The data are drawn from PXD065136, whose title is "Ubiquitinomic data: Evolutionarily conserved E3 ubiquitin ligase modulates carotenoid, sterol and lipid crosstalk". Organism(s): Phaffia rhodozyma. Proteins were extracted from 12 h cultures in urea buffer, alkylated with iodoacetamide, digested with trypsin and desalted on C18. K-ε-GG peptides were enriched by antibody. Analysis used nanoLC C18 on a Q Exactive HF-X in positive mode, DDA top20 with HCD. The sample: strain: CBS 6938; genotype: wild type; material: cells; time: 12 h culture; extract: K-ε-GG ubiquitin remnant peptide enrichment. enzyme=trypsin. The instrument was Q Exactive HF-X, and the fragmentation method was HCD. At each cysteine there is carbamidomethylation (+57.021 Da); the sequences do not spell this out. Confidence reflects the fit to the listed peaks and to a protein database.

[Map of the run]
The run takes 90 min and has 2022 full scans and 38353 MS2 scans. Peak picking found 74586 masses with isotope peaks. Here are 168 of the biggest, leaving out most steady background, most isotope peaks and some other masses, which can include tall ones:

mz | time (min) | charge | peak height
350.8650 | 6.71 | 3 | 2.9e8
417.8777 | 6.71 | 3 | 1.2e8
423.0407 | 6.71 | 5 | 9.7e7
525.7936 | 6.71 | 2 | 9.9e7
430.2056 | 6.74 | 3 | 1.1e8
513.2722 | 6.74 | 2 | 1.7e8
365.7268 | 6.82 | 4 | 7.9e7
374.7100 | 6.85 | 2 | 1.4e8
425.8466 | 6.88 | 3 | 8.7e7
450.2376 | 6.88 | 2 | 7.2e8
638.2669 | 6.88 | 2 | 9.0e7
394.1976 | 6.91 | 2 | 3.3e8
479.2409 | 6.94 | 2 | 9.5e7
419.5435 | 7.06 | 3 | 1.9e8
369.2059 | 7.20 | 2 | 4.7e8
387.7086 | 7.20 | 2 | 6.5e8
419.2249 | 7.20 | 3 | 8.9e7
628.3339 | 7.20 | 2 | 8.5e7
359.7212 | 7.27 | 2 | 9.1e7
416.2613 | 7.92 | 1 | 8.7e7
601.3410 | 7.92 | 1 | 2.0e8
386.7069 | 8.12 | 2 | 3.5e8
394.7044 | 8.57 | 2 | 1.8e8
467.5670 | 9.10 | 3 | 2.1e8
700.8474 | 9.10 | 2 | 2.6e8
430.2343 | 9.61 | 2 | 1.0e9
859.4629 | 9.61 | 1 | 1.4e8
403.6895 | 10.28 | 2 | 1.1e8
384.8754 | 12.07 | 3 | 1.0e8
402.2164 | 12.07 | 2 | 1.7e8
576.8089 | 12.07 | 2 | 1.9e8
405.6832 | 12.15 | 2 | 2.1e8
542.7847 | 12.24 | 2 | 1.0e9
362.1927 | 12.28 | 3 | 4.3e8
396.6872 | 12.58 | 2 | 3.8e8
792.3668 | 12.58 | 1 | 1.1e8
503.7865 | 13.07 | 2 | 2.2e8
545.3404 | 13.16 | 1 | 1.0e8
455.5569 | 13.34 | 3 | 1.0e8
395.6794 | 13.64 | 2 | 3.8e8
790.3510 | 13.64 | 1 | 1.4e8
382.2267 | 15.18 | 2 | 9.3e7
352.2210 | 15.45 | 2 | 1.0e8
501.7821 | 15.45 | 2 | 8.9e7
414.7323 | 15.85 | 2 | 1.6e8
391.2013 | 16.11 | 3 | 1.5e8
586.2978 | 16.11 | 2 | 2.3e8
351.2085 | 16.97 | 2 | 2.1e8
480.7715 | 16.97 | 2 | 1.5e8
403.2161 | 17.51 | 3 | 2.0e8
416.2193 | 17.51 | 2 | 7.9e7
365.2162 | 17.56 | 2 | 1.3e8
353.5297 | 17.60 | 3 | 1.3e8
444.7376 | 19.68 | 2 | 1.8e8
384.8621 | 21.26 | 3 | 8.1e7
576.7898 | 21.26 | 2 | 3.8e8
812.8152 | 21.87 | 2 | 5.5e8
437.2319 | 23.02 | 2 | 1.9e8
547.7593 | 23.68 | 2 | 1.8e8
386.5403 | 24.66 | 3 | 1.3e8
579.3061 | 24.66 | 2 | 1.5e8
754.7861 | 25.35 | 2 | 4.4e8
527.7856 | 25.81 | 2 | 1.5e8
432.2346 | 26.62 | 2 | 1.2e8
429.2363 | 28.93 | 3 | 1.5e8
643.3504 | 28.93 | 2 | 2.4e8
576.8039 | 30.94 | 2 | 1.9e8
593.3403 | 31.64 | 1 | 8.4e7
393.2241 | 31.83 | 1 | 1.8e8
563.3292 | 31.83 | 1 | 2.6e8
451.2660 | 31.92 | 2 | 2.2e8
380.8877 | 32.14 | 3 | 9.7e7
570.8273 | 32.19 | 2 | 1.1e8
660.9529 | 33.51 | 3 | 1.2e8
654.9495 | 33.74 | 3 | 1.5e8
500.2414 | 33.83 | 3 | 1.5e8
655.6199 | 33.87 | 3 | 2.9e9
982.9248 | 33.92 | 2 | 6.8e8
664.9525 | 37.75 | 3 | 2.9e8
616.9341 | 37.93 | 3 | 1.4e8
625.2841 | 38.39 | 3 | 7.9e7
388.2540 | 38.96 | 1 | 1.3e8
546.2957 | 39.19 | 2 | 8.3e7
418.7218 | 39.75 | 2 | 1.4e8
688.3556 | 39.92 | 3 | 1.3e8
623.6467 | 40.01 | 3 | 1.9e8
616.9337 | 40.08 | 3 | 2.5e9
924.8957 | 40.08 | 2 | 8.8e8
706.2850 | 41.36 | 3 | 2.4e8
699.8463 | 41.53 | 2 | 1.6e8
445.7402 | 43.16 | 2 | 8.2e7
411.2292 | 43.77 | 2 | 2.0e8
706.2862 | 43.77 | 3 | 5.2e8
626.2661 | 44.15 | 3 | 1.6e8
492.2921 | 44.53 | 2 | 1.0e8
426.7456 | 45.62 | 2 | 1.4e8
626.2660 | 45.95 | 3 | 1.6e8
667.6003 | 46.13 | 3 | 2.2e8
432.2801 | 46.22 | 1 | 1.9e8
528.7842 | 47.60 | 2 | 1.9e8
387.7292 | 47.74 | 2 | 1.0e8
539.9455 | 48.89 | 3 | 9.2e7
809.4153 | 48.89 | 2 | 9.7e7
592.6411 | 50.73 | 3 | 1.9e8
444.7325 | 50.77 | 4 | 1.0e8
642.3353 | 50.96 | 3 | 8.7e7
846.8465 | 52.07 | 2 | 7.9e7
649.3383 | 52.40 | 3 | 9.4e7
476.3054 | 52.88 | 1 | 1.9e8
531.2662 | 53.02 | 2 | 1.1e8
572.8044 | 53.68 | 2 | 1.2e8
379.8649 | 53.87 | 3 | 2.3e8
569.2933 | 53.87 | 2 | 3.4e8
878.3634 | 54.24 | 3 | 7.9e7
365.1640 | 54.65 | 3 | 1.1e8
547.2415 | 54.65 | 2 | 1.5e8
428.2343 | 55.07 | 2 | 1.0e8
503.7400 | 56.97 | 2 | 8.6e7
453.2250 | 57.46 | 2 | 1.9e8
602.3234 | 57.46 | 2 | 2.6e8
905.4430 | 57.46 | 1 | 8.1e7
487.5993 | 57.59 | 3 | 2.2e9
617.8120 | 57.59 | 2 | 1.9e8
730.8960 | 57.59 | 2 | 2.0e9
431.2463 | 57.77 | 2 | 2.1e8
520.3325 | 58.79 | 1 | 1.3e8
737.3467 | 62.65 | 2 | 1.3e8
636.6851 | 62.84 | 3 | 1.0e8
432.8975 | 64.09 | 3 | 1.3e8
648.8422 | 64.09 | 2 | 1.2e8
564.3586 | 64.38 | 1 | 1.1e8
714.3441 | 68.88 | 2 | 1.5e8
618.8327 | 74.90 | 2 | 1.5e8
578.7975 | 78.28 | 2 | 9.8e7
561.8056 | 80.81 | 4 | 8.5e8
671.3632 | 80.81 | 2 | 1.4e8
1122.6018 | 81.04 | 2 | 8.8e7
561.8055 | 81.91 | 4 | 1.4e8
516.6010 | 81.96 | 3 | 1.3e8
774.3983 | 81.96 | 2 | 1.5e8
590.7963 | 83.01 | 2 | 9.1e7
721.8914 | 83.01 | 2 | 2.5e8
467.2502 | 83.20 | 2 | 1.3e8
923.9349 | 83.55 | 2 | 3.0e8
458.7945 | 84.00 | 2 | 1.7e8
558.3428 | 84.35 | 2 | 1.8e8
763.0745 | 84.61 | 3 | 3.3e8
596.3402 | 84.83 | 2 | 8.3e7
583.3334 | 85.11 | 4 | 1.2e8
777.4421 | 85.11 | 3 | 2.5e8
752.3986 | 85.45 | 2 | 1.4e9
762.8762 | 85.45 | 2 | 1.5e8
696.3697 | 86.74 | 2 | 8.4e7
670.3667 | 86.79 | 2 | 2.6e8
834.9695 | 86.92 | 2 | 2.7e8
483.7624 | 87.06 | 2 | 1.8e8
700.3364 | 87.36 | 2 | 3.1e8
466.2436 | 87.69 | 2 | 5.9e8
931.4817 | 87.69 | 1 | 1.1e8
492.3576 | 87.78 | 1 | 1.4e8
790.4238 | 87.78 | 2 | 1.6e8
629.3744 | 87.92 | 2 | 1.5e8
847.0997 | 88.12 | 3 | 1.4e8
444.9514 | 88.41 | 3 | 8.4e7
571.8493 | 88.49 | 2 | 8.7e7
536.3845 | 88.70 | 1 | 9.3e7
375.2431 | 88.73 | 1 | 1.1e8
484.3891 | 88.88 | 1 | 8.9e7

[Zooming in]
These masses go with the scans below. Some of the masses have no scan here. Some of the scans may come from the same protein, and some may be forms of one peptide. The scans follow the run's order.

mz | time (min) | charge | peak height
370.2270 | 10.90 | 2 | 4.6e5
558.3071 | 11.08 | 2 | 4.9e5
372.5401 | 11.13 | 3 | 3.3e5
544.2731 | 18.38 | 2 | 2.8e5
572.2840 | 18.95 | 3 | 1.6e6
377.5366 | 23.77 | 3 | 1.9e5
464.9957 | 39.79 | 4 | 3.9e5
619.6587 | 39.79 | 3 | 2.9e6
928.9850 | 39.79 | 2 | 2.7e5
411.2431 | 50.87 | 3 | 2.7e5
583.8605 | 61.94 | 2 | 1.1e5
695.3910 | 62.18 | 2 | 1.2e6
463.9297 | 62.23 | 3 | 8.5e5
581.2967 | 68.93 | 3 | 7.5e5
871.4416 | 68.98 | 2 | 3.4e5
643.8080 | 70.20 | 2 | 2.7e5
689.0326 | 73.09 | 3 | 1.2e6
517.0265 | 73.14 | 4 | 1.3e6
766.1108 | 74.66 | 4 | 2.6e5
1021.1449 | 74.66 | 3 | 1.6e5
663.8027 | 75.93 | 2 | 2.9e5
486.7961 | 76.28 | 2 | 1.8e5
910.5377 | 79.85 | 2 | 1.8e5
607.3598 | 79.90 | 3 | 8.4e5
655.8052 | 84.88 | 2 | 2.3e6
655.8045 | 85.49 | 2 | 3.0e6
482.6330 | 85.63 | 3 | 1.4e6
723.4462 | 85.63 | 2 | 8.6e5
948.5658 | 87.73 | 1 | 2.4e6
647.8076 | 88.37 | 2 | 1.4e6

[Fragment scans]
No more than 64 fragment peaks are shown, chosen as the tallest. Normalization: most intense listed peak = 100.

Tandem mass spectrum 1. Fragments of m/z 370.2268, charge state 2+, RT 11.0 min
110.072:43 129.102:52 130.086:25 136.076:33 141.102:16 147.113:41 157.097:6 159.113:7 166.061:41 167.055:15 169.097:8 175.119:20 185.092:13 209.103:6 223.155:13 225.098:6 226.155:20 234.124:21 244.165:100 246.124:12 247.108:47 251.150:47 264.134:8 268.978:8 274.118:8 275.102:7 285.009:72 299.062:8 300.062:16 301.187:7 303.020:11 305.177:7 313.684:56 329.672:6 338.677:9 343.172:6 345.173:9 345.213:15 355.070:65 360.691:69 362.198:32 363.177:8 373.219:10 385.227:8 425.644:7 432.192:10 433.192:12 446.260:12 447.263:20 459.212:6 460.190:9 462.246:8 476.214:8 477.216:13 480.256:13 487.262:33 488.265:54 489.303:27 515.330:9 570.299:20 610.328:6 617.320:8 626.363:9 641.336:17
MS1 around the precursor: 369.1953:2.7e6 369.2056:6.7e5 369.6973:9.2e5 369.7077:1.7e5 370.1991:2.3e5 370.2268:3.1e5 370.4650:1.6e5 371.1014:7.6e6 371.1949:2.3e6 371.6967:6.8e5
Best match: IHATGLK
Match confidence: 90%
From: Atp dependent helicase (A0A0F7SIQ6, Phaffia rhodozyma)
Peak annotations: y6²⁺ 313.68, y1-H2O 129.10, b2 251.15, imm(H) 110.07, y1 147.11, y5 489.30, y1-NH3 130.09, b5 480.26, a2 223.16, y6 626.36, b5-H2O 462.25

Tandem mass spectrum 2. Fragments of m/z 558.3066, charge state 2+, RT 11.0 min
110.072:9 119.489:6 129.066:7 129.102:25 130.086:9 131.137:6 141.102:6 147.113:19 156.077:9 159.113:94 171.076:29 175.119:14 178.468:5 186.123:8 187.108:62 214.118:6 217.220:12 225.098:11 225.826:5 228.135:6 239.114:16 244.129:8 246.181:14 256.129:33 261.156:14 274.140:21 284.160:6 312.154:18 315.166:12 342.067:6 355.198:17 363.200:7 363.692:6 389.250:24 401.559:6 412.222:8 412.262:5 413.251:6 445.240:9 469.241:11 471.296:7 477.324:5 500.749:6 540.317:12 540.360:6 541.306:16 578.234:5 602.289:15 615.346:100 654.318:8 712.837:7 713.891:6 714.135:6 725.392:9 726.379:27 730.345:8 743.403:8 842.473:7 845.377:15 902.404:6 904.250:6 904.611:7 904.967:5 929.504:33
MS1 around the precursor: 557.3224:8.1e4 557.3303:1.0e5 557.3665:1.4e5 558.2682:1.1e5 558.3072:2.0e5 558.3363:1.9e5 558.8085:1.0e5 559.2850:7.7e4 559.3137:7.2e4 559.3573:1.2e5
Best match: SVSVQPEK(+114.04)K
Match confidence: 98%
From: Uncharacterized protein (A0A0F7STV1, Phaffia rhodozyma)
Peak annotations: y4 615.35, a2 159.11, b2 187.11, y7 929.50, b3-H2O 256.13, y5-NH3 726.38, y1-H2O 129.10, y2 389.25, b3 274.14, y1 147.11, b4-H2O 355.20, int SVQ 315.17, int PEK(+114.04) 469.24, y5-H2O 725.39, y1-NH3 130.09, int SVQP 412.22, y5 743.40, y5-H2O²⁺ 363.20, y6 842.47, int VQ 228.14, y5-NH3²⁺ 363.69

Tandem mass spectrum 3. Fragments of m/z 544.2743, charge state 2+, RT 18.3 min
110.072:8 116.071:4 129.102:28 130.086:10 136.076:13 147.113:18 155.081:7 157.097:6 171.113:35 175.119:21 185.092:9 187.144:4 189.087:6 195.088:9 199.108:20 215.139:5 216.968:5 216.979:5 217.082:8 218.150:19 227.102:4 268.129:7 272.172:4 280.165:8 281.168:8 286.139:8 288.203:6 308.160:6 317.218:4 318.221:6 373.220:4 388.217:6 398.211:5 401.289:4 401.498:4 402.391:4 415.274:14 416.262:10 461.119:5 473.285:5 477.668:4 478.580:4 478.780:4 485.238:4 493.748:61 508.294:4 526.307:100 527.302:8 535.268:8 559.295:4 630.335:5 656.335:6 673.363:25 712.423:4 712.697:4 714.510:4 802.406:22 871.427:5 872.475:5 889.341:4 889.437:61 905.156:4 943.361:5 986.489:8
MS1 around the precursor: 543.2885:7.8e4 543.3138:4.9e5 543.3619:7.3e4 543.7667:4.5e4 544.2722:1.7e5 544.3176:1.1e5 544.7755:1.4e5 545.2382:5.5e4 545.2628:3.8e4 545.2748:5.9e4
Best match: TPSEQEQLR
Match confidence: 99%
From: Atp dependent helicase (A0A0F7SIQ6, Phaffia rhodozyma)
Peak annotations: y7 889.44, y8²⁺ 493.75, a2 171.11, y5 673.36, y6 802.41, y1 175.12, b2 199.11, y3 416.26, int PS 185.09, y8 986.49, precursor-H2O²⁺ 535.27, b3 286.14, int SE 217.08, b3-H2O 268.13, y2 288.20, int SE-CO 189.09, y5-NH3 656.34, int PS-CO 157.10, y7-H2O 871.43, y8-NH3²⁺ 485.24

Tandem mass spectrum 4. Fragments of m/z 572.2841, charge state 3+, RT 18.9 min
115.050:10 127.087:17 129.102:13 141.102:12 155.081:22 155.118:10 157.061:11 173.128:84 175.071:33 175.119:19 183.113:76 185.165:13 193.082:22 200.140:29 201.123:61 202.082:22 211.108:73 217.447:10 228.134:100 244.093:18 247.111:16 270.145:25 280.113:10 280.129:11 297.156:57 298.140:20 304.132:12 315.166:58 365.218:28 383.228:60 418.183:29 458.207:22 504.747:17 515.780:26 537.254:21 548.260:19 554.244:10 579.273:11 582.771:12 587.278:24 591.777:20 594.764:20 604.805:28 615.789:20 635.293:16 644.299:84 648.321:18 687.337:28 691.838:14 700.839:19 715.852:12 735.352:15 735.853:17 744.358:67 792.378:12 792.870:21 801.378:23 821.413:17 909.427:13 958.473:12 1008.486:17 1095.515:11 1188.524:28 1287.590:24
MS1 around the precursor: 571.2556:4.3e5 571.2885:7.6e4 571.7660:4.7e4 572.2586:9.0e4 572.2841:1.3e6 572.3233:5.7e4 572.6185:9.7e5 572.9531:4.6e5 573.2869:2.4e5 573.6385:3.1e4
Best match: no peptide assigned

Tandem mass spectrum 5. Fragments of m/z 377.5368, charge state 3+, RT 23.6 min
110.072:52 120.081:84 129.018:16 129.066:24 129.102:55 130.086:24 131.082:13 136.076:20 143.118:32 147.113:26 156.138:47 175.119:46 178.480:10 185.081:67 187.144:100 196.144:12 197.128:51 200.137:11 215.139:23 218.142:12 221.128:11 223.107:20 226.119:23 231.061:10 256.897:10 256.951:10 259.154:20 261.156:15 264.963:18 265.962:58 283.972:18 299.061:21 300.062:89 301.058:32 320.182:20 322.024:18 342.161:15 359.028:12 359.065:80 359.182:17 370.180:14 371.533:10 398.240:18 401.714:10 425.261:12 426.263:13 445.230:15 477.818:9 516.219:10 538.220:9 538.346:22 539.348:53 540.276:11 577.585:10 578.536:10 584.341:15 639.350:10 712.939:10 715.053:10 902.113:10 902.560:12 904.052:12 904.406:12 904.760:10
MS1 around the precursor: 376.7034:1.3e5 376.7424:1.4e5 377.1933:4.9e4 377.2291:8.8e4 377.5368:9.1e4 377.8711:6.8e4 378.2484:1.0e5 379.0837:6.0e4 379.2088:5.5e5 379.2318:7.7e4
Best match: QISYHQINK
Match confidence: 90%
From: Atp dependent helicase (A0A0F7SIQ6, Phaffia rhodozyma)
Peak annotations: y1-H2O 129.10, imm(H) 110.07, y1 147.11, y1-NH3 130.09, imm(Y) 136.08, y5²⁺ 320.18, y7²⁺ 445.23, y2 261.16, b6-H2O²⁺ 370.18, y2²⁺ 131.08, y5 639.35, y6²⁺ 401.71, precursor-H2O³⁺ 371.53

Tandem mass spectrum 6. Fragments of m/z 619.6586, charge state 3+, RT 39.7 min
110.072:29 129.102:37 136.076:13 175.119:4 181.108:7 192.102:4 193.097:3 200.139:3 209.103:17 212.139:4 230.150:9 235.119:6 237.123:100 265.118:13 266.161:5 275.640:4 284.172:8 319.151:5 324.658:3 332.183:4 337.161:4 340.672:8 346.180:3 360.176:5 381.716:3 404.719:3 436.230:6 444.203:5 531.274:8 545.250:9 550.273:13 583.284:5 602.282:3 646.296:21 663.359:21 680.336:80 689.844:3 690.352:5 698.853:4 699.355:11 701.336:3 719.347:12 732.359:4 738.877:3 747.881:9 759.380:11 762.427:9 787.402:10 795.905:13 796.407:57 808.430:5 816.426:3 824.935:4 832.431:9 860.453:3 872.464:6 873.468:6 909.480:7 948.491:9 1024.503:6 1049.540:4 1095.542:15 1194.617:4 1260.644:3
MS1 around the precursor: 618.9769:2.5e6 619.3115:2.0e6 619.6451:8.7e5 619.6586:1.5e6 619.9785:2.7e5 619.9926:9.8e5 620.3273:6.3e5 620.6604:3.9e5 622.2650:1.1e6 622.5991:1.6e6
Best match: HAQVNLVADTKPSGYTR
Match confidence: 99%
From: phosphoserine transaminase (A0A0F7SVW7, Phaffia rhodozyma)
Peak annotations: y6 680.34, imm(H) 110.07, b6 663.36, b2 209.10, y10 1095.54, imm(Y) 136.08, b5 550.27, b7 762.43, b9 948.49, int TK 230.15, y6²⁺ 340.67, a2 181.11, y8 909.48, y9 1024.50, b4 436.23, y7 808.43, y5 583.28, b3-H2O 319.15, b3 337.16, b10 1049.54, int TK-H2O 212.14, y11 1194.62, y15²⁺ 824.94, b6²⁺ 332.18, b5²⁺ 275.64, y1 175.12, y7²⁺ 404.72, b7²⁺ 381.72, y16²⁺ 860.45
Further peaks fit a co-eluting peptide: TYPPHTNTALLTTCHK (3+), giving b2 265.12, y2 284.17, y3 444.20, y4 545.25, y5 646.30, y6 759.38, y7 872.46

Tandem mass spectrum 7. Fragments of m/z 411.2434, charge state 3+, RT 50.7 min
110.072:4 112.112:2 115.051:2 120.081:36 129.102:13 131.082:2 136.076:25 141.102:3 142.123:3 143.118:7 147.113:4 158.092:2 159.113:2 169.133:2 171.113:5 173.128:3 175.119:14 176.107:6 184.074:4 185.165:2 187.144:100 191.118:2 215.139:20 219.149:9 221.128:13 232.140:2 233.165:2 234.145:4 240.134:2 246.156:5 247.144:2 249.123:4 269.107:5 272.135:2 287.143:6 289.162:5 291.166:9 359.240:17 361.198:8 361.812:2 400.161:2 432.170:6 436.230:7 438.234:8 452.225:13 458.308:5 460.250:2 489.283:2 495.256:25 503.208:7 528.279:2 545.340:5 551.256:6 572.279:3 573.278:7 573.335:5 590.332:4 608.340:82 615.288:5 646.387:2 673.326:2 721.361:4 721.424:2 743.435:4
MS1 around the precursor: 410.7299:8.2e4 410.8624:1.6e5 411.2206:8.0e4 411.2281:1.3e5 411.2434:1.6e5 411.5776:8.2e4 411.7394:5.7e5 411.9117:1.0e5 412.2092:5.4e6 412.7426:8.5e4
Best match: FVK(+114.04)PTSVLAR
Match confidence: 99%
From: Endoplasmic reticulum protein EP58, contains filamin rod domain and KDEL motif (A0A0F7SKB6, Phaffia rhodozyma)
Peak annotations: imm(F) 120.08, y3 359.24, y1 175.12, a2 219.15, y2 246.16, y4 458.31, y5 545.34, y7 743.44, b2 247.14, b3 489.28, y6 646.39, y1-NH3 158.09

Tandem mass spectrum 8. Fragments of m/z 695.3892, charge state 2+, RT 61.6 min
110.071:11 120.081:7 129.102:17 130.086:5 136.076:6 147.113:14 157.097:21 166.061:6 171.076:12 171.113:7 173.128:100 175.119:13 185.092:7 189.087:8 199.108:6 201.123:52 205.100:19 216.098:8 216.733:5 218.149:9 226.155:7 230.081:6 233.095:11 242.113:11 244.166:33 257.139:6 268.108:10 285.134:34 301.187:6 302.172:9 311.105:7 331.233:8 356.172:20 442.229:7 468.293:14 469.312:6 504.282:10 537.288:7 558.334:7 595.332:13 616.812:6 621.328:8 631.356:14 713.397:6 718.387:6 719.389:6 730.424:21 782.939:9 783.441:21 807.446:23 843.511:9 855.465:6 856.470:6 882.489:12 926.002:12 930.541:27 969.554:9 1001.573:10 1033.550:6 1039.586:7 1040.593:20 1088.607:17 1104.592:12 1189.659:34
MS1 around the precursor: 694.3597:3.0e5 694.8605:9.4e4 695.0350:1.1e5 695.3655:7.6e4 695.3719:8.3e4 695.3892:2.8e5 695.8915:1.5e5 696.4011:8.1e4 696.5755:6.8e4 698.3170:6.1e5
Best match: TVTSASIVYHLAK
Match confidence: 99%
From: Atp dependent helicase (A0A0F7SIQ6, Phaffia rhodozyma)
Peak annotations: a2 173.13, b2 201.12, y11 1189.66, y8 930.54, y6 730.42, y10 1088.61, y1-H2O 129.10, y4 468.29, y5 631.36, y1 147.11, y11²⁺ 595.33, int TS-H2O 171.08, imm(H) 110.07, y9 1001.57, y2 218.15, y7 843.51, b3 302.17, y3 331.23, int TS 189.09, b5-H2O 442.23, y6-NH3 713.40, imm(Y) 136.08, y1-NH3 130.09

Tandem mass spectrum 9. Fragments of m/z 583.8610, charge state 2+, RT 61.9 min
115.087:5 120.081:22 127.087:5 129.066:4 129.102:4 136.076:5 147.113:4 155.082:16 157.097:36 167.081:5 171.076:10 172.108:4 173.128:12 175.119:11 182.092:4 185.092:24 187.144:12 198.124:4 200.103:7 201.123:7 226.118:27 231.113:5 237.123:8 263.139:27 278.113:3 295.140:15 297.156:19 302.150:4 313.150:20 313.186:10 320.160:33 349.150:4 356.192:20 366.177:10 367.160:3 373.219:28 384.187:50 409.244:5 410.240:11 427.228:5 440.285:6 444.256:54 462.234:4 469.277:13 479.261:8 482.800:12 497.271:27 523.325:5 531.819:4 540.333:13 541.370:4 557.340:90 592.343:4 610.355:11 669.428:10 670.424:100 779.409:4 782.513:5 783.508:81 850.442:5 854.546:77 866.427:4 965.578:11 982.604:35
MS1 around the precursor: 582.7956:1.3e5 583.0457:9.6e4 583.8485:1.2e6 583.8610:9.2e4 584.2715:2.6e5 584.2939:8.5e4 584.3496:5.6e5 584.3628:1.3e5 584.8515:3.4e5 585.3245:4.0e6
Best match: TVSPLGAPVVVK
Match confidence: 75%
Next best: anything else (confidence 25%)
From: Uncharacterized protein (A0A0F7STV1, Phaffia rhodozyma), if the peptide is right
Peak annotations: a2 173.13, y7 669.43, b2 201.12, y9²⁺ 440.29, y8 782.51, y5 541.37, y1-H2O 129.10, y1 147.11
Further peaks fit a co-eluting peptide: SPQALILAPTR (2+), giving y1 175.12, b2 185.09, b3 313.15, y3 373.22, b4 384.19, y4 444.26, b5 497.27, y5 557.34, b6 610.36, y6 670.42, y7 783.51, y8 854.55, y9 982.60

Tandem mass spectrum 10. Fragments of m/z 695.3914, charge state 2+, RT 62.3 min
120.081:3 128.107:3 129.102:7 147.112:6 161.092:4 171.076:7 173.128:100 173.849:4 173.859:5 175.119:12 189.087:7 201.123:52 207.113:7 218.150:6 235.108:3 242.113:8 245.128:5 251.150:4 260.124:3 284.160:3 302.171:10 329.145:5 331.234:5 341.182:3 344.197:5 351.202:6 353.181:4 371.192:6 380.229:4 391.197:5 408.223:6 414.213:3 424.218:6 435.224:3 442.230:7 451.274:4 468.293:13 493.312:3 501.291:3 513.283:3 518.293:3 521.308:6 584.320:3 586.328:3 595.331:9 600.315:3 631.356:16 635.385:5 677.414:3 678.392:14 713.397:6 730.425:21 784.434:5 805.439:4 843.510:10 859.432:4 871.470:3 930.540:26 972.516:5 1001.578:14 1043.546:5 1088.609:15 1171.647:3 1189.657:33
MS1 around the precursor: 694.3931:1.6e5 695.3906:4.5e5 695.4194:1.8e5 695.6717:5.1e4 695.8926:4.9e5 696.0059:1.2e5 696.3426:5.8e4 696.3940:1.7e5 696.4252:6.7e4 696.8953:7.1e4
The same precursor as scan 8. The peaks in common include scan 8's y5, y6, y7, y8, y9, y10, y11 and y11²⁺.
Best match: TVTSASIVYHLAK
Match confidence: 99%
From: Atp dependent helicase (A0A0F7SIQ6, Phaffia rhodozyma)
Peak annotations: a2 173.13, b2 201.12, y11 1189.66, y8 930.54, y6 730.43, y5 631.36, y10 1088.61, y9 1001.58, y4 468.29, y7 843.51, b3 302.17, y11²⁺ 595.33, int TSA-H2O 242.11, int TS-H2O 171.08, b5-H2O 442.23, int TS 189.09, y1-H2O 129.10, b4-H2O 371.19, y1 147.11, y6-NH3 713.40, y2 218.15, y3 331.23, int TS-CO 161.09, int HL 251.15, y11-H2O 1171.65, y9²⁺ 501.29, b3-H2O 284.16, int IVYH 513.28, y11-H2O²⁺ 586.33, int YHL 414.21, int TSA 260.12

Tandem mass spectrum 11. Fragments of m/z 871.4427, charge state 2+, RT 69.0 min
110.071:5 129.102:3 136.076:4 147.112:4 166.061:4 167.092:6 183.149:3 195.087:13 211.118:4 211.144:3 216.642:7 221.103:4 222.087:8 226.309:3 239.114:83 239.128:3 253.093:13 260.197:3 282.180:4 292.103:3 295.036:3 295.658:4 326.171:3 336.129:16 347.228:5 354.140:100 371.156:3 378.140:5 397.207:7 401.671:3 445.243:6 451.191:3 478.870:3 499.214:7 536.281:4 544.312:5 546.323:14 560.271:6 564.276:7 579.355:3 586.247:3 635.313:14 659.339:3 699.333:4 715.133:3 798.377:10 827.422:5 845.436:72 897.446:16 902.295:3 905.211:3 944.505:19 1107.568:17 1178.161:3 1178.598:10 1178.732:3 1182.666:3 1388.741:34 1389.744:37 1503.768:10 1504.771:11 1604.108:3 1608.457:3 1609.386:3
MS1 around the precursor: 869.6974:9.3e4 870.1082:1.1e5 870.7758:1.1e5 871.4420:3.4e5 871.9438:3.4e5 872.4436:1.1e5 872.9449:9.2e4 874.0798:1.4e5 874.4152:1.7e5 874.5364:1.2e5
Best match: THDPLAYVPSDAQSLK
Match confidence: 99%
From: Atp dependent helicase (A0A0F7SIQ6, Phaffia rhodozyma)
Peak annotations: b3 354.14, b2 239.11, y8 845.44, y13 iso1 1389.74, y13 1388.74, y9 944.51, y10 1107.57, b3-H2O 336.13, b8 897.45, y5 546.32, b6 635.31, int HD 253.09, y14 iso1 1504.77, b7 798.38, y11 1178.60, y14 1503.77, b5 564.28, int DPLA 397.21, int PSDAQ 499.21, int PLAY 445.24, y8-H2O 827.42, y3 347.23, int PLAYV 544.31, imm(H) 110.07, int PLA 282.18, y1 147.11, a5 536.28, a2 211.12, b2-H2O 221.10, imm(Y) 136.08, int DPL 326.17, y2 260.20, int PSDAQS 586.25, b4 451.19, int PL-CO 183.15, int PSDA 371.16, y1-H2O 129.10, int PL 211.14

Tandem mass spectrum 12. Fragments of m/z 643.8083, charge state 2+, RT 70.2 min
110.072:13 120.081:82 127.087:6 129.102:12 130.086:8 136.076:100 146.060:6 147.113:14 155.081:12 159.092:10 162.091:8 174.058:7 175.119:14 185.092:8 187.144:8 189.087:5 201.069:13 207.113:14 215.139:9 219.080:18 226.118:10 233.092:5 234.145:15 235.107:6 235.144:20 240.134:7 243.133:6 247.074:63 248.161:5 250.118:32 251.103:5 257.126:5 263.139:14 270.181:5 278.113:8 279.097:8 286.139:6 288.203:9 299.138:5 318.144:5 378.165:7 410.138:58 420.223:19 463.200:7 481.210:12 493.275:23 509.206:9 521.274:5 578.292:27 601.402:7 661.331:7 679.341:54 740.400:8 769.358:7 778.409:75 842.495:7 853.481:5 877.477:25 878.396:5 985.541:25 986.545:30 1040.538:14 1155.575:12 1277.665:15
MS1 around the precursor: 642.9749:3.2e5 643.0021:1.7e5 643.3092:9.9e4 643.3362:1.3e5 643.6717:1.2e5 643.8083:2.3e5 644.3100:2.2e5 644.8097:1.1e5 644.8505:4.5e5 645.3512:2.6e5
Best match: MDYVVTGTWSK
Match confidence: 99%
From: phosphoserine transaminase (A0A0F7SVW7, Phaffia rhodozyma)
Peak annotations: imm(Y) 136.08, y7 778.41, b2 247.07, b3 410.14, y6 679.34, y5 578.29, y8 877.48, int YV-CO 235.14, y3 420.22, a2 219.08, y2 234.15, int YV 263.14, y9 1040.54, y1 147.11, a4 481.21, y10 1155.58, y1-H2O 129.10, imm(W) 159.09, b4 509.21, int DY 279.10, y1-NH3 130.09, y6-H2O 661.33, int DYV 378.17, y4 521.27, int DY-CO 251.10

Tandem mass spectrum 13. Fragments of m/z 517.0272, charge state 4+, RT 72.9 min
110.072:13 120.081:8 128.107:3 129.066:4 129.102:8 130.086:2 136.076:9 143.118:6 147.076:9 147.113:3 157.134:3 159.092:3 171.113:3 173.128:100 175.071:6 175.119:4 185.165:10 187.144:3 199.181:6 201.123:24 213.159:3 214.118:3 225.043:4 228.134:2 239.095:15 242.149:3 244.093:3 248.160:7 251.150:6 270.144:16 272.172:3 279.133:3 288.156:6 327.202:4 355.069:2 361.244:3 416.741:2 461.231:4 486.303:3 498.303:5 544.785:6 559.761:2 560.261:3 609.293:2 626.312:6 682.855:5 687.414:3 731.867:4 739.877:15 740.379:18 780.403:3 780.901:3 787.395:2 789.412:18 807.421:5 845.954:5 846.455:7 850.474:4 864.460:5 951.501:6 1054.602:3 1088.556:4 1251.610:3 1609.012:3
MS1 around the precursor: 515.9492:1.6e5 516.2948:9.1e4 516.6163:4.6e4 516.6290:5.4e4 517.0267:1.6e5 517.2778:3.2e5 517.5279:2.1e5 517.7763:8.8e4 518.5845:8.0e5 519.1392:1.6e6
Best match: SLSSLVNLYHSTQHHITK
Match confidence: 99%
From: Uncharacterized protein (A0A0F7SJ11, Phaffia rhodozyma)
Peak annotations: a2 173.13, b2 201.12, y13²⁺ 789.41, y12²⁺ iso1 740.38, b3-H2O 270.14, y12²⁺ 739.88, imm(H) 110.07, int LV-CO 185.17, imm(Y) 136.08, int SS-CO 147.08, y1-H2O 129.10, y2 248.16, y7-H2O 846.46, int HI 251.15, b3 288.16, y9²⁺ 544.79, y10²⁺ 626.31, y8 951.50, int SS 175.07, y11²⁺ 682.86, y14²⁺ 845.95, y7 864.46, y4 498.30, y9 1088.56, int LVN 327.20, y1 147.11, int LV 213.16, y3 361.24, y10 1251.61, int VN 214.12, y13-NH3²⁺ 780.90, y13-H2O²⁺ 780.40, y1-NH3 130.09, int NL 228.13

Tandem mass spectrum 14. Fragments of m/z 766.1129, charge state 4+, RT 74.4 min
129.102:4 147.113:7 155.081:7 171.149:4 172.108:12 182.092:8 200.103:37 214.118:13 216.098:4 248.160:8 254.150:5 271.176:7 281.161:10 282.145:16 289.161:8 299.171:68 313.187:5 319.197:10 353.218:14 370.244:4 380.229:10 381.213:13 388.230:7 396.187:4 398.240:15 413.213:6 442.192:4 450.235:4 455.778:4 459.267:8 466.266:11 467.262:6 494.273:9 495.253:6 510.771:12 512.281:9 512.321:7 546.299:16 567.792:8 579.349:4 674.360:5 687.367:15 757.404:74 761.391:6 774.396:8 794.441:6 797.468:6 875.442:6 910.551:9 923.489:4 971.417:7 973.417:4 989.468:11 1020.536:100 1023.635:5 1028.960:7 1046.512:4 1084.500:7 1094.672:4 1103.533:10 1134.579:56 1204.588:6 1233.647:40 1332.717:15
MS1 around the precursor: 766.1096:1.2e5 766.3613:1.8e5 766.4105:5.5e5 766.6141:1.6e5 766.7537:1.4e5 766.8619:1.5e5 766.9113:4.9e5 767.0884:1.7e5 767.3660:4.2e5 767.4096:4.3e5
Best match: SQATHNTSSGLPMFSSHSAAGPFSQSAVGGR
Match confidence: 90%
From: Atp dependent helicase (A0A0F7SIQ6, Phaffia rhodozyma)
Peak annotations: y6 546.30, y20²⁺ 989.47, y5 459.27, y3 289.16, b11 1084.50, y4 388.23, b21²⁺ 1028.96, b10 971.42, y8 761.39, y7 674.36, b2 216.10
Further peaks fit a co-eluting peptide: KHIAAYLLLATGGNTSPSAADVK (3+), giving y1 147.11, y7 687.37, y8 774.40, b7 797.47, y9 875.44, b8 910.55, b9 1023.64, y11 1046.51, b10 1094.67, y12 1103.53

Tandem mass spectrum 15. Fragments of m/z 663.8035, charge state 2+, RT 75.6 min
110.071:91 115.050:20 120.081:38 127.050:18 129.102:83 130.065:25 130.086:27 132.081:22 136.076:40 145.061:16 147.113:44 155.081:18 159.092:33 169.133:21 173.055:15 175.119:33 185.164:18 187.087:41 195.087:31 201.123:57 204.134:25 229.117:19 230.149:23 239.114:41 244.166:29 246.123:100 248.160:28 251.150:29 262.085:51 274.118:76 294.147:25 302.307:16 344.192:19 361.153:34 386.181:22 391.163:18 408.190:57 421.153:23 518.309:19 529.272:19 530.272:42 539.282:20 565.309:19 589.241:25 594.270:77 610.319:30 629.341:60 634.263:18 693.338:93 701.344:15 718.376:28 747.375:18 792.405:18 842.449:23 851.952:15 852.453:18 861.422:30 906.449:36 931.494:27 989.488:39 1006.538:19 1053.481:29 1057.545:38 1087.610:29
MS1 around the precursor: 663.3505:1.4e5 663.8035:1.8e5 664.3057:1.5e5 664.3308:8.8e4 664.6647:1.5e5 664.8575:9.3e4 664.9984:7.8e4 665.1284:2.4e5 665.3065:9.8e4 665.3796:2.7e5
Best match: SWM(+15.99)NVVWNM(+15.99)K
Match confidence: 99%
From: phosphoserine transaminase (A0A0F7SVW7, Phaffia rhodozyma)
Peak annotations: a2 246.12, y5 693.34, y1-H2O 129.10, y4 594.27, b2 274.12, y5-CH4SO 629.34, y3 408.19, y1 147.11, y4-CH4SO 530.27, y8-CH4SO 989.49, y7 906.45, int M(+15.99)NV 361.15, imm(W) 159.09, y8 1053.48, y1-NH3 130.09, y2 294.15, y2-CH4SO 230.15, b3 421.15, y7-CH4SO 842.45, y3-CH4SO 344.19, y3-NH3 391.16, b5 634.26, y6 792.41

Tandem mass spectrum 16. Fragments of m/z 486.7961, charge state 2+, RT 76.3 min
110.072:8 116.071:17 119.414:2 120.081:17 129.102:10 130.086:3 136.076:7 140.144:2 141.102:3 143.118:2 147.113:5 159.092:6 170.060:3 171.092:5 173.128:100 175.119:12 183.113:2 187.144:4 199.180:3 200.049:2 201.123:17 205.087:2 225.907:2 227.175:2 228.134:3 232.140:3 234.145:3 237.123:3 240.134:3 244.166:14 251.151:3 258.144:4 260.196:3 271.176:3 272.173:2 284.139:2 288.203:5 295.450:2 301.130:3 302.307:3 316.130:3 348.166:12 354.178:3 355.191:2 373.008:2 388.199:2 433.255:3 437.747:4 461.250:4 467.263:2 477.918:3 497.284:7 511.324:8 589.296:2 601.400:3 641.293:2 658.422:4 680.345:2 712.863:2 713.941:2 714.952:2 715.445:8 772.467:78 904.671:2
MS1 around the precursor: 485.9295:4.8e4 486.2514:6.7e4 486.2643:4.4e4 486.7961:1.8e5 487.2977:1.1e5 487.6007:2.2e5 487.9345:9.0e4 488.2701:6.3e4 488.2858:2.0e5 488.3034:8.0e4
Best match: SLGGGLSILR
Match confidence: 99%
From: STX18 (A0A0F7SJW9, Phaffia rhodozyma)
Peak annotations: a2 173.13, y8 772.47, b2 201.12, y1 175.12, y7 715.45, y2 288.20, b3 258.14, y6 658.42, y5 601.40, b3-H2O 240.13, int IL-CO 199.18, y2-NH3 271.18, b5-H2O 354.18, int LGG 228.13, b6-H2O 467.26, int IL 227.18, b2-H2O 183.11

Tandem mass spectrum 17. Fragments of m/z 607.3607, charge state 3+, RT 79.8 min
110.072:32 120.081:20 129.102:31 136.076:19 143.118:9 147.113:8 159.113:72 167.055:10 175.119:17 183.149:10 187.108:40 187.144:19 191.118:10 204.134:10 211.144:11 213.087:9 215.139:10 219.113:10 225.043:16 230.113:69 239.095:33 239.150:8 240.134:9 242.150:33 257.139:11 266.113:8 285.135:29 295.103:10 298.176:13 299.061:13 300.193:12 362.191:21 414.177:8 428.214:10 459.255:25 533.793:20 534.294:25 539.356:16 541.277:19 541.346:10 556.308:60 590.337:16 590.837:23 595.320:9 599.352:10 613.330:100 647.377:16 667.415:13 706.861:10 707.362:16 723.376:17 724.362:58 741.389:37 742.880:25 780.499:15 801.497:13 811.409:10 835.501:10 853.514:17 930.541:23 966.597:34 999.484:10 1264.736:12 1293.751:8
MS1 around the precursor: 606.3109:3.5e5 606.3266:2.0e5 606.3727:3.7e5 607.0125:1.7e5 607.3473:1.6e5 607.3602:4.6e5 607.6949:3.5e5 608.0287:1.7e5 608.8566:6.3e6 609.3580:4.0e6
Best match: SVLQKPLSLIQGPPGTGK
Match confidence: 99%
From: Atp dependent helicase (A0A0F7SIQ6, Phaffia rhodozyma)
Peak annotations: y7 613.33, a2 159.11, y6 556.31, y8-NH3 724.36, b2 187.11, y8 741.39, b9 966.60, int LQ 242.15, y1-H2O 129.10, y5 459.26, y8-H2O²⁺ 362.19, b8 853.51, y8-H2O 723.38, int PLS 298.18, b3 300.19, y13 1264.74, int PL 211.14, int PL-CO 183.15, y2 204.13, b8-H2O 835.50, y7-H2O 595.32, y1 147.11

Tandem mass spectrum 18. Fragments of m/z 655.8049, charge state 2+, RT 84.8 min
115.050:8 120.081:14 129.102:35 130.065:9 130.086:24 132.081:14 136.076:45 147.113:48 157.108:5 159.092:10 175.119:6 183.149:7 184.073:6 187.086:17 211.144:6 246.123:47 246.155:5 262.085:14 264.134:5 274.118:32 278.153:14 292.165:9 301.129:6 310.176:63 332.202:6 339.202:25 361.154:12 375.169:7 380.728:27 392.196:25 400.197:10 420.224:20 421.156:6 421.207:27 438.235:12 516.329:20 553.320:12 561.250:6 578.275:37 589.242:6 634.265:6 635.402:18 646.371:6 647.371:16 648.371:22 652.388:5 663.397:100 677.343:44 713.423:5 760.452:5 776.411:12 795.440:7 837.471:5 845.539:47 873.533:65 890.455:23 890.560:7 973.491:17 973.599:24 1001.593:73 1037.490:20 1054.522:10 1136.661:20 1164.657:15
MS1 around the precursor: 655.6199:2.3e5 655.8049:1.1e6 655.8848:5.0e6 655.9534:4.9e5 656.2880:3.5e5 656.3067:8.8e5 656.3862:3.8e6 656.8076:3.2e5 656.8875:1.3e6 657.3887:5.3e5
Compared with scan 15, this peptide measures about 16.00 Da lighter. Shared peaks include scan 15's b2, b3, b5 and y1. Shifted by that mass: scan 15's y2 to 278.15, y3 to 392.20, y4 to 578.28, y5 to 677.34, y6 to 776.41.
Best match: SWM(+15.99)NVVWNMK
Match confidence: 99%
From: phosphoserine transaminase (A0A0F7SVW7, Phaffia rhodozyma)
Peak annotations: y1 147.11, a2 246.12, y5 677.34, y4 578.28, y1-H2O 129.10, b2 274.12, y3 392.20, y1-NH3 130.09, y7 890.46, y8 1037.49, y8-CH4SO 973.49, y2 278.15, int M(+15.99)NV 361.15, y6 776.41, imm(W) 159.09, int VWN 400.20, y3-NH3 375.17, b5 634.27, b3 421.16, y4-NH3 561.25
Further peaks fit a co-eluting peptide: RFVLFPIQYK (2+), giving y2 310.18, y3 438.24, b4 516.33, y5 648.37, b5 663.40, b6 760.45, y6 795.44, b7 873.53, b8 1001.59, b9 1164.66

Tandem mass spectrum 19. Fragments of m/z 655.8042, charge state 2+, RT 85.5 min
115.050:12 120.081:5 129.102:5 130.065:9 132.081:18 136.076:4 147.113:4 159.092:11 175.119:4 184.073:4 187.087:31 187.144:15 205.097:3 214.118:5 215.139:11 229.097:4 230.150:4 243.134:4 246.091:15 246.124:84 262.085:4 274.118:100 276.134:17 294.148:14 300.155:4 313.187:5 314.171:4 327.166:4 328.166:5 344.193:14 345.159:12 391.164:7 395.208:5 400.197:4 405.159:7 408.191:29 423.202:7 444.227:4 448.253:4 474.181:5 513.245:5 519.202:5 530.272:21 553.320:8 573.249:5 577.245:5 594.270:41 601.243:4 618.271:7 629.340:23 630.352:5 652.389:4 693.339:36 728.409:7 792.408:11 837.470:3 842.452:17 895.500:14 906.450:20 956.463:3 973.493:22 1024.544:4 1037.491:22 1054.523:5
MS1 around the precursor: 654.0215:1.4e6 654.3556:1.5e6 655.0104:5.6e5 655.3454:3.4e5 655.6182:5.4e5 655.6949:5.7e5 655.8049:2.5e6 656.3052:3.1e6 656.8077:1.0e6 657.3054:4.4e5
The same precursor as scan 18. A modification may sit on another residue here, which would move the fragments between the two sites. Shared peaks include scan 18's b2, y1 and y8.
Best match: SWMNVVWNM(+15.99)K
Match confidence: 99%
From: phosphoserine transaminase (A0A0F7SVW7, Phaffia rhodozyma)
Peak annotations: b2 274.12, a2 246.12, y4 594.27, y5 693.34, y3 408.19, y5-CH4SO 629.34, y8 1037.49, y8-CH4SO 973.49, y4-CH4SO 530.27, y7 906.45, y7-CH4SO 842.45, int MN 246.09, y2 294.15, y3-CH4SO 344.19, int MNV 345.16, y6 792.41, imm(W) 159.09, b5 618.27, y3-NH3 391.16, y6-CH4SO 728.41, b3 405.16, y4-NH3 577.25, b4 519.20, int NV 214.12, y1-H2O 129.10, int NVV 313.19, int NM(+15.99) 262.09, int VWN 400.20, int MNVV 444.23, y2-CH4SO 230.15, b5-NH3 601.24, y1 147.11
Further peaks fit a co-eluting peptide: GGAGSGGGSCYGCGQVGHLAR (3+), giving b2 115.05, y1 175.12, y5 553.32, y6 652.39, y8 837.47, y10 1054.52

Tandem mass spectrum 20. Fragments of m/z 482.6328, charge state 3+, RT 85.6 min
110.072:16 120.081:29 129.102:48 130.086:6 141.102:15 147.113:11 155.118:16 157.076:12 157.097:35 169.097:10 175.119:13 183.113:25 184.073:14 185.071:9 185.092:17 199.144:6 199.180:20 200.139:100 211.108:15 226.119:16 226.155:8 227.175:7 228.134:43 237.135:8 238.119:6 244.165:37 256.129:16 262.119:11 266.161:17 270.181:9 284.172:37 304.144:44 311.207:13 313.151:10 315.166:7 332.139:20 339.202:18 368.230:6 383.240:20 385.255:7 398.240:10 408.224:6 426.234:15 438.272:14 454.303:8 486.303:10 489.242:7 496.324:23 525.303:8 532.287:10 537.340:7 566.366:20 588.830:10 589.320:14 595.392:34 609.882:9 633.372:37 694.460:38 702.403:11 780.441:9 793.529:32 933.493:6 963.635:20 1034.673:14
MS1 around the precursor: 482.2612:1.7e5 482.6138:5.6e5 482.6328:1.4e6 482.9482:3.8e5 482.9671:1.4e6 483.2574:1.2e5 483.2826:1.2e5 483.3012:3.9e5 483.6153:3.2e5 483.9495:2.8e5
Best match: NLSPAGLVVVIVHK
Match confidence: 99%
From: phosphoserine transaminase (A0A0F7SVW7, Phaffia rhodozyma)
Peak annotations: a2 200.14, y1-H2O 129.10, b2 228.13, y6 694.46, y2 284.17, y5 595.39, y7 793.53, y4 496.32, y3 383.24, y9 963.64, y11²⁺ 566.37, int PAGL 339.20, y2-H2O 266.16, imm(H) 110.07, int PAG 226.12, int SPA 256.13, b2-NH3 211.11, y10 1034.67, int PAGLV 438.27, y1 147.11, int SPAG 313.15, int GLV 270.18, y12²⁺ 609.88, b3 315.17, int PAGLVV 537.34, int SPA-H2O 238.12, y1-NH3 130.09

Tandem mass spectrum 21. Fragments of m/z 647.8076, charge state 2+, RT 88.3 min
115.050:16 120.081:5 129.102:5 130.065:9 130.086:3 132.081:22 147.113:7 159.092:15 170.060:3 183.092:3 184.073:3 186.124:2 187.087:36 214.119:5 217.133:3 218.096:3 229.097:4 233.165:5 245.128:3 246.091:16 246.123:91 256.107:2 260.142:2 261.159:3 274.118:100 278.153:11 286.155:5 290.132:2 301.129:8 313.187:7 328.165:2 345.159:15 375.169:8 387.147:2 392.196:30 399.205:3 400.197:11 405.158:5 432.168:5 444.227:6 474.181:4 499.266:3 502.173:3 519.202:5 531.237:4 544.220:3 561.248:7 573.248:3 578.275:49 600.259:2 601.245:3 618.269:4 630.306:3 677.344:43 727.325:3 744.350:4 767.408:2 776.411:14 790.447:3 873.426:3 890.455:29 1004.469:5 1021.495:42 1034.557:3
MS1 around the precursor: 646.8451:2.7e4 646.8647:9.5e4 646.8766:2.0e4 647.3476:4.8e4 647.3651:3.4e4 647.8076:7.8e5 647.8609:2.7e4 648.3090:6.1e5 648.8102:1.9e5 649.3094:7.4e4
Against scan 19, this peptide measures about 15.99 Da lighter. Shared peaks include scan 19's b2, b3, b4, b5 and y1. Moved by the same mass: scan 19's y2 to 278.15, y3 to 392.20, y4 to 578.28, y5 to 677.34, y6 to 776.41.
Best match: SWMNVVWNMK
Match confidence: 99%
From: phosphoserine transaminase (A0A0F7SVW7, Phaffia rhodozyma)
Peak annotations: b2 274.12, a2 246.12, y4 578.28, y5 677.34, y8 1021.50, y3 392.20, y7 890.46, int MN 246.09, int MNV 345.16, imm(W) 159.09, y6 776.41, int VWN 400.20, y2 278.15, y3-NH3 375.17, int WN 301.13, int NVV 313.19, y1 147.11, y4-NH3 561.25, int MNVV 444.23, b3 405.16, y1-H2O 129.10, int WMN 432.17, int VW 286.16, int NV 214.12, y8-NH3 1004.47, b4 519.20, b5 618.27, int WMNV 531.24, int NVVW 499.27, b5-NH3 601.25, y7-NH3 873.43, int MN-CO 218.10, y1-NH3 130.09, b4-NH3 502.17, b2-H2O 256.11, int NV-CO 186.12, b3-H2O 387.15, y2-H2O 260.14, b5-H2O 600.26

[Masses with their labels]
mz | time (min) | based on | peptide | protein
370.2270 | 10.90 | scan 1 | IHATGLK | Atp dependent helicase (A0A0F7SIQ6)
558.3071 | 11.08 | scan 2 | SVSVQPEK(+114.04)K | Uncharacterized protein (A0A0F7STV1)
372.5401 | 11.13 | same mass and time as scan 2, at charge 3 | SVSVQPEK(+114.04)K | Uncharacterized protein (A0A0F7STV1)
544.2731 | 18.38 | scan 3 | TPSEQEQLR | Atp dependent helicase (A0A0F7SIQ6)
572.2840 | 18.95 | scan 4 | no label | -
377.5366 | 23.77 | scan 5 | QISYHQINK | Atp dependent helicase (A0A0F7SIQ6)
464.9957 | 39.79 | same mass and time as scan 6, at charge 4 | HAQVNLVADTKPSGYTR | phosphoserine transaminase (A0A0F7SVW7)
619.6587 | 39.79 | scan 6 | HAQVNLVADTKPSGYTR | phosphoserine transaminase (A0A0F7SVW7)
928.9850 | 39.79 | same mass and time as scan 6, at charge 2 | HAQVNLVADTKPSGYTR | phosphoserine transaminase (A0A0F7SVW7)
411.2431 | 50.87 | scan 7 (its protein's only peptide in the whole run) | FVK(+114.04)PTSVLAR | Endoplasmic reticulum protein EP58, contains filamin rod domain and KDEL motif (A0A0F7SKB6) (rests on one peptide)
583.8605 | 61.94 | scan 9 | TVSPLGAPVVVK (uncertain) | Uncharacterized protein (A0A0F7STV1), if the peptide is right
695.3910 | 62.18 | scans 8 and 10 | TVTSASIVYHLAK | Atp dependent helicase (A0A0F7SIQ6)
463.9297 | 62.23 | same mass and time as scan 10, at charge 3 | TVTSASIVYHLAK | Atp dependent helicase (A0A0F7SIQ6)
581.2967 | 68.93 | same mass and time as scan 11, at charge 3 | THDPLAYVPSDAQSLK | Atp dependent helicase (A0A0F7SIQ6)
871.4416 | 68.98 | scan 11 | THDPLAYVPSDAQSLK | Atp dependent helicase (A0A0F7SIQ6)
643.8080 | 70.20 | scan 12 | MDYVVTGTWSK | phosphoserine transaminase (A0A0F7SVW7)
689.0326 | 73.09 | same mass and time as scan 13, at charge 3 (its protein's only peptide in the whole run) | SLSSLVNLYHSTQHHITK | Uncharacterized protein (A0A0F7SJ11) (rests on one peptide)
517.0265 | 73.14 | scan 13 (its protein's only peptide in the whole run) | SLSSLVNLYHSTQHHITK | Uncharacterized protein (A0A0F7SJ11) (rests on one peptide)
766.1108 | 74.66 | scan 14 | SQATHNTSSGLPMFSSHSAAGPFSQSAVGGR | Atp dependent helicase (A0A0F7SIQ6)
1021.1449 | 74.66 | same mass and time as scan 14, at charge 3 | SQATHNTSSGLPMFSSHSAAGPFSQSAVGGR | Atp dependent helicase (A0A0F7SIQ6)
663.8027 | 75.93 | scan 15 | SWM(+15.99)NVVWNM(+15.99)K | phosphoserine transaminase (A0A0F7SVW7)
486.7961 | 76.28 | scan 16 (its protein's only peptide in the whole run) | SLGGGLSILR | STX18 (A0A0F7SJW9) (rests on one peptide)
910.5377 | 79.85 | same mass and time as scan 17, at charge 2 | SVLQKPLSLIQGPPGTGK | Atp dependent helicase (A0A0F7SIQ6)
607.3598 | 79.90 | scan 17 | SVLQKPLSLIQGPPGTGK | Atp dependent helicase (A0A0F7SIQ6)
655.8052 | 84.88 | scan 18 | SWM(+15.99)NVVWNMK | phosphoserine transaminase (A0A0F7SVW7)
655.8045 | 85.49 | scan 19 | SWMNVVWNM(+15.99)K | phosphoserine transaminase (A0A0F7SVW7)
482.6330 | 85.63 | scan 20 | NLSPAGLVVVIVHK | phosphoserine transaminase (A0A0F7SVW7)
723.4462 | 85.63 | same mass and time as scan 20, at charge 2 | NLSPAGLVVVIVHK | phosphoserine transaminase (A0A0F7SVW7)
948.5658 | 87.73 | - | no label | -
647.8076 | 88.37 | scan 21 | SWMNVVWNMK | phosphoserine transaminase (A0A0F7SVW7)

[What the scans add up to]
- Scans 1, 3, 5, 8, 10, 11, 14 and 17: 7 peptides of Atp dependent helicase (A0A0F7SIQ6, Phaffia rhodozyma). These scans cover residues 229-237, 240-248, 479-509, 532-538 and 963-1009 of its 1110 residues.
- Scans 6, 12, 15, 18, 19, 20 and 21: 4 peptides of phosphoserine transaminase (A0A0F7SVW7, Phaffia rhodozyma). These scans cover residues 106-116, 131-147, 228-241 and 329-338 of its 397 residues.